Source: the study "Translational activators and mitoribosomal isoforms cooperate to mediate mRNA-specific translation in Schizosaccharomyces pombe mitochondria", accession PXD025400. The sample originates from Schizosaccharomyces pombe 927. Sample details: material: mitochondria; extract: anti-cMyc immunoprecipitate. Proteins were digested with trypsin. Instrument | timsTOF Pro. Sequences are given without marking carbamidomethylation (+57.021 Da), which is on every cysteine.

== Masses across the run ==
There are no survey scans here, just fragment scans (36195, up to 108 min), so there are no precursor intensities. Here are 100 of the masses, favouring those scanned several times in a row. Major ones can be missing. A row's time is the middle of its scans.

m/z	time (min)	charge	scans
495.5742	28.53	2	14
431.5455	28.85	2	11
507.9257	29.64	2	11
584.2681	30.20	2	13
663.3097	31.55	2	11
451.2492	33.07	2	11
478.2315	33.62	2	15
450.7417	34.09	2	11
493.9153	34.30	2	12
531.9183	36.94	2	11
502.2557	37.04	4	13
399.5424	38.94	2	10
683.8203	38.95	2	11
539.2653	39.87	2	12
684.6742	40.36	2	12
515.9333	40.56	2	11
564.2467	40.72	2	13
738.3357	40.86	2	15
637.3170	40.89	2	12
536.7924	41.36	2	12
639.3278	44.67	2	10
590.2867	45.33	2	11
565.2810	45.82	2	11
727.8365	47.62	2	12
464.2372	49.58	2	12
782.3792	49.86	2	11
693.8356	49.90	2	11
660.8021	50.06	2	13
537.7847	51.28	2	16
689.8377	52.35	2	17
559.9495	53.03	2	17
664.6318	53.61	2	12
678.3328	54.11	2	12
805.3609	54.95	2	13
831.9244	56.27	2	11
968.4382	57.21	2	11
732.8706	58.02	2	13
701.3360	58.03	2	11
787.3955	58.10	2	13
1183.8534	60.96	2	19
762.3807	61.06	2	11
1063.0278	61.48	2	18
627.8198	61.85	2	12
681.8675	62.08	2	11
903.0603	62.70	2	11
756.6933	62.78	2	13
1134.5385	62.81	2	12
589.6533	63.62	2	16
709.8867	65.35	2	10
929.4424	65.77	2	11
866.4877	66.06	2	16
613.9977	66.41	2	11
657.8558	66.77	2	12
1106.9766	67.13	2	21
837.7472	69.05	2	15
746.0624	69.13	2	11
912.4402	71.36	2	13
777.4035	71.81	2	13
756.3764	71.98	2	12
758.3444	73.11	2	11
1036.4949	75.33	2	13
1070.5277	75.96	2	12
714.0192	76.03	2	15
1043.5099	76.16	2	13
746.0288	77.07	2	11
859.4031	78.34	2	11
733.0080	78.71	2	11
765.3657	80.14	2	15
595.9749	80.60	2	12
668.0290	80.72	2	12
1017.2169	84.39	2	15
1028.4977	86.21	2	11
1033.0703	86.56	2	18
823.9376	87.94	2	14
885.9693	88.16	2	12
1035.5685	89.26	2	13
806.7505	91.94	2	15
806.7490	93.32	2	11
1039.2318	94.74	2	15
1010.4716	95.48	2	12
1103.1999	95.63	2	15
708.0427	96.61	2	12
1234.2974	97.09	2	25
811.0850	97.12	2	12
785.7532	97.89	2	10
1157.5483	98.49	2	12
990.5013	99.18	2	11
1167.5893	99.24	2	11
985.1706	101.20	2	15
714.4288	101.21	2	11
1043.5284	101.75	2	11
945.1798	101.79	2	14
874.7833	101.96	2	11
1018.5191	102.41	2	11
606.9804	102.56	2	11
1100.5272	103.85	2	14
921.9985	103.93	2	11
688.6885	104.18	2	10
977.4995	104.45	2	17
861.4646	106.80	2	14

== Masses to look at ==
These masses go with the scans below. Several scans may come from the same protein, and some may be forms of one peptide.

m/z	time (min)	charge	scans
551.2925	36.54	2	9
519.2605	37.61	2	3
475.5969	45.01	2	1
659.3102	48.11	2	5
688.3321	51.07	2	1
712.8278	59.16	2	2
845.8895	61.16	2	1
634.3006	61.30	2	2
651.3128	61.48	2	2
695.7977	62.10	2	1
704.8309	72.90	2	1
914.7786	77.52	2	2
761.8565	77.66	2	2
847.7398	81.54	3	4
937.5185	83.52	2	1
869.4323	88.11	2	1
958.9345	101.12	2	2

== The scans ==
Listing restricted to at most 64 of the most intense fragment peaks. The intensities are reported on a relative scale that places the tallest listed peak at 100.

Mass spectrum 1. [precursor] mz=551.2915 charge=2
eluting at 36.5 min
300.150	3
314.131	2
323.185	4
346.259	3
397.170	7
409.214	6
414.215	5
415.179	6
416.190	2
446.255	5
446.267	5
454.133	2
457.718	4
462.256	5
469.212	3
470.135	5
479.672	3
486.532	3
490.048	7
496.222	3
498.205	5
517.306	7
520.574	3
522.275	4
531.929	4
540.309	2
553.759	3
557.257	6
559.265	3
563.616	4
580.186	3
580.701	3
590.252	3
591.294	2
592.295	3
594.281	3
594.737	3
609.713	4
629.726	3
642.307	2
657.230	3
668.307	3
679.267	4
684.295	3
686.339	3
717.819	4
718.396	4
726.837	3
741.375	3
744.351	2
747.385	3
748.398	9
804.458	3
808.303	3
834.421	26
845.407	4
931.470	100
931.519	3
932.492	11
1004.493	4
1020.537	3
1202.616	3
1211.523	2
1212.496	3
Fragment ions:
446.27  y4
517.31  y5 +A
747.39  y7 +ET
834.42  y8 +S
931.47  y9 +P
457.72  y9-NH3 2+
557.26  internal-PSETAA
Interpretation: AVPSETAAEVK
Confidence: near certain
Other contenders: none close

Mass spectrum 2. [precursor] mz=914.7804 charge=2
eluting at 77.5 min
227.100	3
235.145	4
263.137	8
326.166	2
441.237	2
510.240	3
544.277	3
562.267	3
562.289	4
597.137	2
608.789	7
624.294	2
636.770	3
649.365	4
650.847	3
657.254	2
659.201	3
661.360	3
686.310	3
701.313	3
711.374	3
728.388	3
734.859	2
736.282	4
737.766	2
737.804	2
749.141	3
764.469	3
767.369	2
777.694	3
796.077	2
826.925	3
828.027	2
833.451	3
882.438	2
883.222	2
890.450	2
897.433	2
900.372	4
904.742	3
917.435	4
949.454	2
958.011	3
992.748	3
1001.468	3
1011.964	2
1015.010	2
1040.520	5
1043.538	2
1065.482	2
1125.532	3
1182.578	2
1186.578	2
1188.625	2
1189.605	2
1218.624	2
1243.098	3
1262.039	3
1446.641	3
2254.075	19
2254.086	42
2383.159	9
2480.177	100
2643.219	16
Fragment ions: -
Interpretation: not identified

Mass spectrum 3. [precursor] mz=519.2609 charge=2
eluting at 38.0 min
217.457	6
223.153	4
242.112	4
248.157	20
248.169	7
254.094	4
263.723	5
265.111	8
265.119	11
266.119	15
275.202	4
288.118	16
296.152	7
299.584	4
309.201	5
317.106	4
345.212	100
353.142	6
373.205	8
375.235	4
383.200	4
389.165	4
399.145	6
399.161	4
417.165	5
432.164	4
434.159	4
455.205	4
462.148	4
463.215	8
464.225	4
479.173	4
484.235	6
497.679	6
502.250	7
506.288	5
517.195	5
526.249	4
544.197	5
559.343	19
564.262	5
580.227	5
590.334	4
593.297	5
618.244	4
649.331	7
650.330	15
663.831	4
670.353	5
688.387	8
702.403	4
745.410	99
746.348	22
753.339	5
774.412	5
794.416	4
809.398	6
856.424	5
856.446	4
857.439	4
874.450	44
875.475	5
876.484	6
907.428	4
Fragment ions:
248.16  y2 +TK
345.21  y3 +P
559.34  y5 +TI
688.39  y6 +E
745.41  y7 +G
373.21  y7 2+
874.45  y8 +E
479.17  b4
580.23  b5 +T
856.45  y8-H2O
857.44  y8-NH3
265.12  a2
288.12  internal-GET
Interpretation: YEGETIPTK
Confidence: near certain
Other contenders: none close

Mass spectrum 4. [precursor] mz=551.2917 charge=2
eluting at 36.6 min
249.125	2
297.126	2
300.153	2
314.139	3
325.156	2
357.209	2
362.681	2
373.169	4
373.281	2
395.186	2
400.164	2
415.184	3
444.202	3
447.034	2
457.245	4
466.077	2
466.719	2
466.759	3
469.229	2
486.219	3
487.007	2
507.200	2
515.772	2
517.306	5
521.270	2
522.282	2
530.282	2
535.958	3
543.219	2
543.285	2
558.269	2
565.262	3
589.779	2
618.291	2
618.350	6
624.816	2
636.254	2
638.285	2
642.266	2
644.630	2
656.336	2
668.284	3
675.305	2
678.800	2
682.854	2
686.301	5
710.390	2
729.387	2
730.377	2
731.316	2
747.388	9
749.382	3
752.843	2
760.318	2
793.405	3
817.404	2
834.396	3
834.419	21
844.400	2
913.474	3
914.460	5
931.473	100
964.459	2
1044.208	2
The same precursor as scan 1 and at about the same time. Recurring here: that scan's y5, y7, y8 and y9.
Fragment ions:
517.31  y5
618.35  y6 +T
747.39  y7 +E
834.42  y8 +S
931.47  y9 +P
515.77  y10 2+ +V
656.34  b7
357.21  y3-H2O
729.39  y7-H2O
817.40  y8-NH3
913.47  y9-H2O
914.46  y9-NH3
373.17  internal-ETAA
415.18  internal-PSET
486.22  internal-PSETA
Interpretation: AVPSETAAEVK
Confidence: near certain
Other contenders: none close

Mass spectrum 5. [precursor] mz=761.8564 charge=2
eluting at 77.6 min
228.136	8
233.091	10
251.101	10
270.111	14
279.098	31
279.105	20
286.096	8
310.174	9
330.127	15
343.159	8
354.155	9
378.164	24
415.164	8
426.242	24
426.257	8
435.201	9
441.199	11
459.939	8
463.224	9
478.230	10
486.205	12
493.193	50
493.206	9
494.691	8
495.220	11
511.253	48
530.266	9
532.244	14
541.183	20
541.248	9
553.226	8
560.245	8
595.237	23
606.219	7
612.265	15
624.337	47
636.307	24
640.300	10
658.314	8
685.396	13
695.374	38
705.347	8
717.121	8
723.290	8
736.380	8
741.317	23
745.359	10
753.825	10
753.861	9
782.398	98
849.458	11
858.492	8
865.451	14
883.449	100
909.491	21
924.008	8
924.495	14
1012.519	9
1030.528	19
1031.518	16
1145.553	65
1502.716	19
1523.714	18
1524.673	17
Fragment ions:
310.17  y2 +YK
511.25  y4 +NS
624.34  y5 +L
695.37  y6 +A
782.40  y7 +S
883.45  y8 +T
1030.53  y9 +F
1145.55  y10 +D
279.10  b2 +YD
378.16  b3 +V
493.19  b4 +D
741.32  b6 +FT
865.45  y8-H2O
1012.52  y9-H2O
723.29  b6-H2O
251.10  a2
228.14  internal-LN
330.13  internal-DVD
478.23  internal-LNSY
Interpretation: YDVDFTSALNSYK
Confidence: near certain
Other contenders: none close

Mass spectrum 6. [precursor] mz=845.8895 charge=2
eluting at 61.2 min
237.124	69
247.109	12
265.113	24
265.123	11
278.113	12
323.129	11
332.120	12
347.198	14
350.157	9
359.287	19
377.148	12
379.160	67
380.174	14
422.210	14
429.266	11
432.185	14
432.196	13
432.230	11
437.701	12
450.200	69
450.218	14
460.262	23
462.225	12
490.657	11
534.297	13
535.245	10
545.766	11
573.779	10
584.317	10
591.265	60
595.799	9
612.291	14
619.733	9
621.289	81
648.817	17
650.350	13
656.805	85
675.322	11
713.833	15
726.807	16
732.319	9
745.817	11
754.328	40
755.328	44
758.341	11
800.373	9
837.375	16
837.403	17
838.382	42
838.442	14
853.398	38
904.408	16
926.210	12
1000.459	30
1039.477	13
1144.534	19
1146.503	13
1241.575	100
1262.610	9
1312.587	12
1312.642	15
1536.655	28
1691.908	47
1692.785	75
Fragment ions:
347.20  y3 +AEK
462.23  y4 +D
591.27  y5 +E
754.33  y6 +Y
853.40  y7 +V
1000.46  y8 +F
1144.53  y10 +GS
1241.58  y11 +P
621.29  y11 2+
1312.59  y12 +A
656.81  y12 2+
713.83  y13 2+ +N
265.12  b2 +TY
379.16  b3 +N
450.20  b4 +A
838.38  b8
535.25  y9-H2O 2+
612.29  y11-H2O 2+
247.11  b2-H2O
432.19  b4-H2O
237.12  a2
837.38  parent-NH3 2+
278.11  internal-YN
Interpretation: TYNAPGSFVYEDAEK
Confidence: near certain
Other contenders: none close

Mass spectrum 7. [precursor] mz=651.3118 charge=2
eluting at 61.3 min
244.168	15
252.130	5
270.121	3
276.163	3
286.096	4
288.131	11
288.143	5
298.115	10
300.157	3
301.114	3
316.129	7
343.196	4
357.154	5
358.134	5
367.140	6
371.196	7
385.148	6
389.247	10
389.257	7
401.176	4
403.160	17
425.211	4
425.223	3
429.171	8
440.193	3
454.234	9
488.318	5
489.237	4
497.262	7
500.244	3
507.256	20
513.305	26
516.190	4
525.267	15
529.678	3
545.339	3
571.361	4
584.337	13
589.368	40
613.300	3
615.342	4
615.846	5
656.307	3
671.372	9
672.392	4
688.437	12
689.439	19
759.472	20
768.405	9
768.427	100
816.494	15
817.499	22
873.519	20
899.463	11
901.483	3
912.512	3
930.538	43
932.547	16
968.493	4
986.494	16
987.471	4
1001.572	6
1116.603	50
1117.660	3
Fragment ions:
244.17  y2 +PK
513.31  y5 +PTA
584.34  y6 +A
671.37  y7 +S
768.43  y8 +P
899.46  y9 +M
986.49  y10 +S
316.13  b2 +EW
403.16  b3 +S
968.49  y10-H2O
298.12  b2-H2O
385.15  b3-H2O
516.19  b4-H2O
288.13  a2
525.27  internal-PSAPTA
Interpretation: EWSMPSAPTAPK
Confidence: near certain
Other contenders: none close

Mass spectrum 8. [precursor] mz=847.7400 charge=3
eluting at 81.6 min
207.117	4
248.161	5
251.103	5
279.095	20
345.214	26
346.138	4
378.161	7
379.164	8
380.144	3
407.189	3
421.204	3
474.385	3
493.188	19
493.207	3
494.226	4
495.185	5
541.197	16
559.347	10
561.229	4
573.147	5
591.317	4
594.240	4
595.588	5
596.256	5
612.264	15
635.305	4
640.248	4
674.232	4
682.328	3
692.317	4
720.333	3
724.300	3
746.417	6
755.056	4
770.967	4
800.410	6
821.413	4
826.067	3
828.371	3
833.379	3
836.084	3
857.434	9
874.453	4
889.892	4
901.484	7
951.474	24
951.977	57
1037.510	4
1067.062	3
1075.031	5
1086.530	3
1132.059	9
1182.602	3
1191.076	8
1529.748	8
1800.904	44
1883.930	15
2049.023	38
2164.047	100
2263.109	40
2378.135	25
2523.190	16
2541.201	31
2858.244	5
Against scan 5, the neutral mass is about 1018.50 Da heavier. The peaks in common include scan 5's b2, b3 and b4. Shifted by that mass: scan 5's y4 to 1529.75 (y13 here), y7 to 1800.90 (y16 here), y9 to 2049.02 (y18 here), y10 to 2164.05 (y19 here).
Fragment ions:
248.16  y2 +TK
345.21  y3 +P
559.35  y5 +TI
874.45  y8 +EGE
1037.51  y9 +Y
1529.75  y13
857.43  y15 2+ +AL
1800.90  y16 +S
951.47  y17 2+ +T
2049.02  y18 +F
2164.05  y19 +D
2263.11  y20 +V
1132.06  y20 2+
2378.14  y21 +D
279.10  b2 +YD
378.16  b3 +V
493.19  b4 +D
1883.93  y17-H2O
889.89  b15-H2O 2+
251.10  a2
2541.20  parent
407.19  internal-FTSA
Interpretation: YDVDFTSALNSYKYEGETIPTK
Confidence: near certain
Other contenders: none close

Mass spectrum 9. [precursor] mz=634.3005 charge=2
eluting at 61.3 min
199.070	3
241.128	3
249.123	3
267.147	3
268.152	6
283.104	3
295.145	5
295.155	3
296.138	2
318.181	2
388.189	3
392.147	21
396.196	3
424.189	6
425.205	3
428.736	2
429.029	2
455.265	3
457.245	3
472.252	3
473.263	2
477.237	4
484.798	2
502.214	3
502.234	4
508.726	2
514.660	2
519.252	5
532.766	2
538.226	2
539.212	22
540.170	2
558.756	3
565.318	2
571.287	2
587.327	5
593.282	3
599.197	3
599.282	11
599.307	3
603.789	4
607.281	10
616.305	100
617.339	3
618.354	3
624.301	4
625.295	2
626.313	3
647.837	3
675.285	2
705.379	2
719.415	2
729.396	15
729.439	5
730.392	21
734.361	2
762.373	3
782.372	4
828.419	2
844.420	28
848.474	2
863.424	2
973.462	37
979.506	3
Fragment ions:
519.25  y4
616.31  y5 +P
729.40  y6 +I
844.42  y7 +D
973.46  y8 +E
295.15  b2 +FF
424.19  b3 +E
539.21  b4 +D
388.19  y3-NH3
502.23  y4-NH3
599.28  y5-NH3
267.15  a2
396.20  a3
625.30  parent-H2O 2+
392.15  internal-FED
Interpretation: FFEDIPNTER
Confidence: near certain
Other contenders: none close

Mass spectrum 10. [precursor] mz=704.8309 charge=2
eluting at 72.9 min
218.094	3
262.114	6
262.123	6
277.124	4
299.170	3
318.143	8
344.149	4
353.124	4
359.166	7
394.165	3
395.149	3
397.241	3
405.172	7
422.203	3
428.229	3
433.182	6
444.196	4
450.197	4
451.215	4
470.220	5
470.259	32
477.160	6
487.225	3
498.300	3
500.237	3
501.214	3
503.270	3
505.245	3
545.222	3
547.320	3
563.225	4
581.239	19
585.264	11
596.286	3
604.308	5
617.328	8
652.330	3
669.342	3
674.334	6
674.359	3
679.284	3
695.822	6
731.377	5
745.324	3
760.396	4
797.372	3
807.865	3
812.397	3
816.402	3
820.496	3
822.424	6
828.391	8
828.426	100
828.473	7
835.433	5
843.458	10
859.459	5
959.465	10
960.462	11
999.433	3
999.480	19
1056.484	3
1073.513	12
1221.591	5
Fragment ions:
470.26  y4
617.33  y5 +F
731.38  y6 +N
828.43  y7 +P
959.47  y8 +M
1073.51  y9 +N
450.20  b4
581.24  b5 +M
1056.48  y9-NH3
318.14  b3-H2O
563.23  b5-H2O
422.20  a4
695.82  parent-H2O 2+
585.26  internal-PNFPE
960.46  y8 M+1
Interpretation: STFNMPNFPEPK
Confidence: near certain
Other contenders: none close

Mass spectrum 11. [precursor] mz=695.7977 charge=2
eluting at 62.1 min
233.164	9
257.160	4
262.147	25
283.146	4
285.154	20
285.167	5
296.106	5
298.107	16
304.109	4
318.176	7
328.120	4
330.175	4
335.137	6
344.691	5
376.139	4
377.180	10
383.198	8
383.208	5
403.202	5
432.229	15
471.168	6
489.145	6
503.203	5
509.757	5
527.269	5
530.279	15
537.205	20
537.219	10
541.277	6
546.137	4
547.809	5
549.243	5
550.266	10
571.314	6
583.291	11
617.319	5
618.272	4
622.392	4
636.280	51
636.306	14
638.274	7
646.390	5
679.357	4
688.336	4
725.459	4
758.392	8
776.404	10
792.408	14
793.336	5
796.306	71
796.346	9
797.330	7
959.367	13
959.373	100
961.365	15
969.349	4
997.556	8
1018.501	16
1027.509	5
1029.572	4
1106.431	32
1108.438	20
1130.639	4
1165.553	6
Fragment ions:
262.15  y2 +SR
377.18  y3 +D
537.21  y4 +C
636.28  y5 +V
796.31  y6 +C
959.37  y7 +Y
1106.43  y8 +F
285.15  b3 +NGL
432.23  b4 +F
618.27  y5-H2O
257.16  a3
471.17  internal-FYC
Interpretation: NGLFYCVCDSR
Confidence: near certain
Other contenders: none close

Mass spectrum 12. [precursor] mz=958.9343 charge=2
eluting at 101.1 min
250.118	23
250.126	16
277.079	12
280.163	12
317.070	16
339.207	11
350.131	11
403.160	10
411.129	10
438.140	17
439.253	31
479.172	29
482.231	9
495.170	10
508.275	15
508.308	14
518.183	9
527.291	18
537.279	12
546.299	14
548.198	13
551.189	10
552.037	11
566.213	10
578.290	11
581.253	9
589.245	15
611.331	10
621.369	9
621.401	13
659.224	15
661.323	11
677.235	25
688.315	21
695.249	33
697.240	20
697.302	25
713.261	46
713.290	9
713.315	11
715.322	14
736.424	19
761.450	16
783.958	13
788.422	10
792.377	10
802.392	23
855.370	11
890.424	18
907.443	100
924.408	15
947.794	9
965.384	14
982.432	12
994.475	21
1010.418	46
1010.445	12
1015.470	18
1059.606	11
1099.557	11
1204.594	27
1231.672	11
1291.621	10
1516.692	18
Fragment ions:
697.30  y6
907.44  y8 +PI
994.48  y9 +S
1204.59  y11 +PL
1291.62  y12 +S
438.14  b3 +NYC
713.26  b6 +STS
1010.42  b9 +PLS
566.21  y5-H2O
792.38  y7-H2O
695.25  b6-H2O
250.12  a2
982.43  a9
350.13  internal-DSF
411.13  internal-YCS
439.25  internal-PIID
479.17  internal-DSFE
508.31  internal-PLSPI
Interpretation: NYCSTSPLSPIIDSFES
Confidence: very likely
Other contenders: none close

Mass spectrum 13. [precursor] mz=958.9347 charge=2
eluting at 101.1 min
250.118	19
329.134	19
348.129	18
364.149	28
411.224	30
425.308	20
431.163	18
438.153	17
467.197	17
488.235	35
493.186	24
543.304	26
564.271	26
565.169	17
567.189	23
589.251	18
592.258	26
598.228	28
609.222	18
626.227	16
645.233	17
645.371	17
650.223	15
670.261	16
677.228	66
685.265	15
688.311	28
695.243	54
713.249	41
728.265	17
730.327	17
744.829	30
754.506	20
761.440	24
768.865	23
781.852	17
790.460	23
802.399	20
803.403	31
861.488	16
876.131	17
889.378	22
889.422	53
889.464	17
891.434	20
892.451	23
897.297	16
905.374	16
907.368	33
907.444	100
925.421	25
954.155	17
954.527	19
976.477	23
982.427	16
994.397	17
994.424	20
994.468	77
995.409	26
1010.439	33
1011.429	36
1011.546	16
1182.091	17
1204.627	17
Same precursor as scan 12 and at about the same time. Shared peaks include scan 12's b6, b9, y8 and y9.
Fragment ions:
907.44  y8
994.47  y9 +S
1204.63  y11 +PL
626.23  b5
713.25  b6 +S
1010.44  b9 +PLS
364.15  y3-H2O
889.42  y8-H2O
976.48  y9-H2O
695.24  b6-H2O
905.37  b8-H2O
250.12  a2
598.23  a5
685.27  a6
Interpretation: NYCSTSPLSPIIDSFES
Confidence: very likely
Other contenders: none close

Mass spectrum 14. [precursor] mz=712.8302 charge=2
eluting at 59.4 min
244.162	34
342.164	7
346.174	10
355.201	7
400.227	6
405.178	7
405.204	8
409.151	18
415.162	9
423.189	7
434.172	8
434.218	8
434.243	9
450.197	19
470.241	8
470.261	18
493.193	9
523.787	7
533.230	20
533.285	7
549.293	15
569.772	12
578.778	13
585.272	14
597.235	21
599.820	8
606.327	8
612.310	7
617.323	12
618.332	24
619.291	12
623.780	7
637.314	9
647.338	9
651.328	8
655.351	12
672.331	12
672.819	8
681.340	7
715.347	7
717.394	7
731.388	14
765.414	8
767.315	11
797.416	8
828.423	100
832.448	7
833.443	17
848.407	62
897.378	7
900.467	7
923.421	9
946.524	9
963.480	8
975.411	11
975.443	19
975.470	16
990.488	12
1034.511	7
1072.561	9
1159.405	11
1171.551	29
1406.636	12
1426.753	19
Compared with scan 10, the neutral mass is about 16.00 Da heavier. The peaks in common include scan 10's b4, y4, y5 and y7. Shifted by that mass: that scan's b5 to 597.24, y8 to 975.47.
Fragment ions:
244.16  y2 +PK
470.26  y4 +PE
617.32  y5 +F
828.42  y7 +PN
975.47  y8 +M[Oxidation]
450.20  b4
597.24  b5 +M[Oxidation]
355.20  y3-H2O
533.23  b5-CH4SO
409.15  internal-FNM[Oxidation]
Interpretation: STFNM[Oxidation]PNFPEPK
Confidence: very likely
Other contenders: none close

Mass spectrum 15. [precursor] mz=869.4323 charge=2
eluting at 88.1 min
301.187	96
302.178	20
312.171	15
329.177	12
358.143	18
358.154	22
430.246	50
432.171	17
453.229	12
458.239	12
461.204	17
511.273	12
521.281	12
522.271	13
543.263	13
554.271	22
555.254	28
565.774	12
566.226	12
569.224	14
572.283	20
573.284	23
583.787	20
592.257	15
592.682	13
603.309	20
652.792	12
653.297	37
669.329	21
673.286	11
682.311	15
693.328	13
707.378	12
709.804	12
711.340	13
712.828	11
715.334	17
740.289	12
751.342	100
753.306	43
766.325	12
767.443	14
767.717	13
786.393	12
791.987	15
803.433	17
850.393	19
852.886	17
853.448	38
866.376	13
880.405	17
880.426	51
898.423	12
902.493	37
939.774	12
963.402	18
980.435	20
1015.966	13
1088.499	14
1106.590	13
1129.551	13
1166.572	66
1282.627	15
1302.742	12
Fragment ions:
301.19  y3 +PGK
853.45  y7
1166.57  y10 +PSE
583.79  y10 2+
458.24  b4
572.28  b5 +N
669.33  b6 +P
554.27  b5-H2O
555.25  b5-NH3
430.25  a4
461.20  internal-PSEF
569.22  internal-EFEY
753.31  internal-PSEFEY
Interpretation: TIGWNPSEFEYIPGK
Confidence: very likely
Other contenders: none close

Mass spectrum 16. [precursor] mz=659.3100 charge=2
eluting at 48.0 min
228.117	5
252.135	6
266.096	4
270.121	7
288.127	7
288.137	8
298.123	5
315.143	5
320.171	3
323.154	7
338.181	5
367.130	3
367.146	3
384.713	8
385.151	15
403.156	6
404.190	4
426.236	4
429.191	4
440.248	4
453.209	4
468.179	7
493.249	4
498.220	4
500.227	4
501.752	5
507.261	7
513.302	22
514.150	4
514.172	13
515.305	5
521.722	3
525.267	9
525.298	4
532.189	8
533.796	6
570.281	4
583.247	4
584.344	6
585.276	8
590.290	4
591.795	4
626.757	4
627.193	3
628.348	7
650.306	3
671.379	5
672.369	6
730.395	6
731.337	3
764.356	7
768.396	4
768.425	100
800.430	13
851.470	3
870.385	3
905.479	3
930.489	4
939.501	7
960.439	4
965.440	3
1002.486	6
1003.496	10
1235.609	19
Compared with scan 7, this peptide measures about 16.00 Da heavier. Shared peaks include that scan's b3, y5, y6, y7 and y8. Moved by the same mass: that scan's y10 to 1002.49.
Fragment ions:
513.30  y5
584.34  y6 +A
671.38  y7 +S
768.43  y8 +P
384.71  y8 2+
1002.49  y10 +SM[Oxidation]
501.75  y10 2+
403.16  b3 +EWS
298.12  b2-H2O
385.15  b3-H2O
532.19  b4-H2O
583.25  b5-CH4SO
288.14  a2
650.31  parent-H2O 2+
525.27  internal-PSAPTA
Interpretation: EWSM[Oxidation]PSAPTAPK
Confidence: near certain
Other contenders: none close

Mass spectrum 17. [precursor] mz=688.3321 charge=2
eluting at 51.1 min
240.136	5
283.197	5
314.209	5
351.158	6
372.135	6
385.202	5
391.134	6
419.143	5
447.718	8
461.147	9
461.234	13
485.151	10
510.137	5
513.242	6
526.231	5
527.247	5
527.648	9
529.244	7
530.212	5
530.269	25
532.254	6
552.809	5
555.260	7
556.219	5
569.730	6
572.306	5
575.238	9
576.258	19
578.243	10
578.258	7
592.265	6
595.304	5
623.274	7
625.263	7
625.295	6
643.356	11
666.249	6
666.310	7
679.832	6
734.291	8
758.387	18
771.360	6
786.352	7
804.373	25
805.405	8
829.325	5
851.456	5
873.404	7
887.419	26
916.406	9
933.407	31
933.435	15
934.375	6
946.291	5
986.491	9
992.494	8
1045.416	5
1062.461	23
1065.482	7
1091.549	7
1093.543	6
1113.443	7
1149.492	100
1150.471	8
Fragment ions:
530.27  y5
643.36  y6 +L
758.39  y7 +D
887.42  y8 +E
986.49  y9 +V
513.24  y5-NH3
Interpretation: NSTSVEDLPGSNR
Confidence: very likely
Other contenders: none close

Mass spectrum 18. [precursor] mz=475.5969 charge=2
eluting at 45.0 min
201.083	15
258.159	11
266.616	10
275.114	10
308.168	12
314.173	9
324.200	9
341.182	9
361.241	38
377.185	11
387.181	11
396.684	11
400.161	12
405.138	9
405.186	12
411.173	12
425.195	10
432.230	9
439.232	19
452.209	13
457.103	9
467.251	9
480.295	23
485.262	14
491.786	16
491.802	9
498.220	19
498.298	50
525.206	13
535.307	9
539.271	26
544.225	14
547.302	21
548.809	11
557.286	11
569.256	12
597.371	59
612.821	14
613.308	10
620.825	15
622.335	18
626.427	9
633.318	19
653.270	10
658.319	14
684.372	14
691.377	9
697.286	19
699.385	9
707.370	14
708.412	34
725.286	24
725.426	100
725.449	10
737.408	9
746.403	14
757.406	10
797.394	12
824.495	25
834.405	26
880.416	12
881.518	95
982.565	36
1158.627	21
Fragment ions: -
Interpretation: unidentified

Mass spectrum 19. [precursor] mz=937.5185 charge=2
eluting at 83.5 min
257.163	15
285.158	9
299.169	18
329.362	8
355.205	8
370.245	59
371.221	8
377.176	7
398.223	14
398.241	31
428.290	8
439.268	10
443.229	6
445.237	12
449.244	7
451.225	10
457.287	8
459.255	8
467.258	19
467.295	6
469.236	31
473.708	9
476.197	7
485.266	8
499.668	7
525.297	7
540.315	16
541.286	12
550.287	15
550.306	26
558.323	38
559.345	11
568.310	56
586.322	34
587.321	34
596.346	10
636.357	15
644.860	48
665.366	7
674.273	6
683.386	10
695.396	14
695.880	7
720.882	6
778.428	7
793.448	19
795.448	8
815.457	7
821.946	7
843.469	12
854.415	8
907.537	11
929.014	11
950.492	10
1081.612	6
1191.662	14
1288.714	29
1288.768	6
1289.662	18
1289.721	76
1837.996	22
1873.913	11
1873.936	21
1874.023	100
Fragment ions:
559.35  y5
793.45  y7 +YA
1191.66  y11
596.35  y11 2+
1288.71  y12 +P
644.86  y12 2+
695.40  y13 2+ +T
299.17  b4
398.24  b5 +V
485.27  b6 +S
586.32  b7 +T
587.32  y11-H2O 2+
636.36  y12-NH3 2+
843.47  y17-H2O 2+
467.26  b6-H2O
568.31  b7-H2O
665.37  b8-H2O
950.49  b11-H2O
370.25  a5
558.32  a7
929.01  parent-NH3 2+
1874.02  parent
285.16  internal-GAGV
Interpretation: LGAGVSTPPSTLYALEGIK
Confidence: very likely
Other contenders: none close

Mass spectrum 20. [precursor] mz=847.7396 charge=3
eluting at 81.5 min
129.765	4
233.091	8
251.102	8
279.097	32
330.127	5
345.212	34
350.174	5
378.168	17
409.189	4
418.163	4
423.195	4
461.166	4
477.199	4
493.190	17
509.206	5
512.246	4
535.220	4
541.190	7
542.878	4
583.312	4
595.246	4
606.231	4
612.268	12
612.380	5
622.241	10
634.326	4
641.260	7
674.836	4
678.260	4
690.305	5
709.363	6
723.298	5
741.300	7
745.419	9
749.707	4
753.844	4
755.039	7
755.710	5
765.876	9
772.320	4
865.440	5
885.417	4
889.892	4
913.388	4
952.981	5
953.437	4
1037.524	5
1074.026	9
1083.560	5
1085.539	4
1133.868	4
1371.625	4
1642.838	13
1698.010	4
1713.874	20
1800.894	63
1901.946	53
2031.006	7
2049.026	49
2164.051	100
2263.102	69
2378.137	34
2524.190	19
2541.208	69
Same precursor as scan 8 and at about the same time. The peaks in common include that scan's b4, y3, y9, y16, y18, y19, y20 and y21.
Fragment ions:
345.21  y3 +PTK
745.42  y7
1037.52  y9 +YE
583.31  y10 2+ +K
1642.84  y14
1713.87  y15 +A
1800.89  y16 +S
1901.95  y17 +T
2049.03  y18 +F
2164.05  y19 +D
2263.10  y20 +V
755.04  y20 3+
2378.14  y21 +D
279.10  b2 +YD
378.17  b3 +V
493.19  b4 +D
741.30  b6 +FT
2031.01  y18-H2O
1074.03  y19-NH3 2+
622.24  b5-H2O
723.30  b6-H2O
889.89  b15-H2O 2+
251.10  a2
350.17  a3
2541.21  parent
477.20  internal-DVDF
Interpretation: YDVDFTSALNSYKYEGETIPTK
Confidence: near certain
Other contenders: none close

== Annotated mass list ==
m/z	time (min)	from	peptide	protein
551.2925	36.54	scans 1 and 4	AVPSETAAEVK	atp14
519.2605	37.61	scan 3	YEGETIPTK	atp14
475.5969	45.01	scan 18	no label	-
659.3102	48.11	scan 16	EWSM[Oxidation]PSAPTAPK	atp14
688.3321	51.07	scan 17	NSTSVEDLPGSNR	coq12
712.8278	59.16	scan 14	STFNM[Oxidation]PNFPEPK	rsc4
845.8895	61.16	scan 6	TYNAPGSFVYEDAEK	rsc4
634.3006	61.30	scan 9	FFEDIPNTER	rsc4
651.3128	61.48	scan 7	EWSMPSAPTAPK	atp14
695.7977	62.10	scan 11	NGLFYCVCDSR	SPAC1B2.03c
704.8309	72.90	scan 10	STFNMPNFPEPK	rsc4
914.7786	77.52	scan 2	no label	-
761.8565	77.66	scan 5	YDVDFTSALNSYK	atp14
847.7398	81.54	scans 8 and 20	YDVDFTSALNSYKYEGETIPTK	atp14
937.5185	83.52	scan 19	LGAGVSTPPSTLYALEGIK	rsc4
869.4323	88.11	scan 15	TIGWNPSEFEYIPGK	SPAC1B2.03c
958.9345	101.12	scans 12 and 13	NYCSTSPLSPIIDSFES	coq12

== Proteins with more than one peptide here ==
- Scans 1, 3, 4, 5, 7, 8, 16 and 20: 5 peptides of ATP synthase subunit H, mitochondrial (atp14, O59673). These scans cover residues 39-83 of its 103 residues.
- Scans 6, 9, 10, 14 and 19: 4 peptides of Chromatin structure-remodeling complex subunit rsc4 (rsc4, Q09948). These scans cover residues 223-237, 370-391 and 462-480 of its 542 residues.
- Scans 11 and 15: 2 peptides of Putative fatty acid elongase 1 (SPAC1B2.03c, Q9UTF7). These scans cover residues 35-49 and 117-127 of its 334 residues.
- Scans 12, 13 and 17: 2 peptides of NAD reductase coq12 (coq12, Q9UTQ4). These scans cover residues 139-151 and 228-244 of its 244 residues.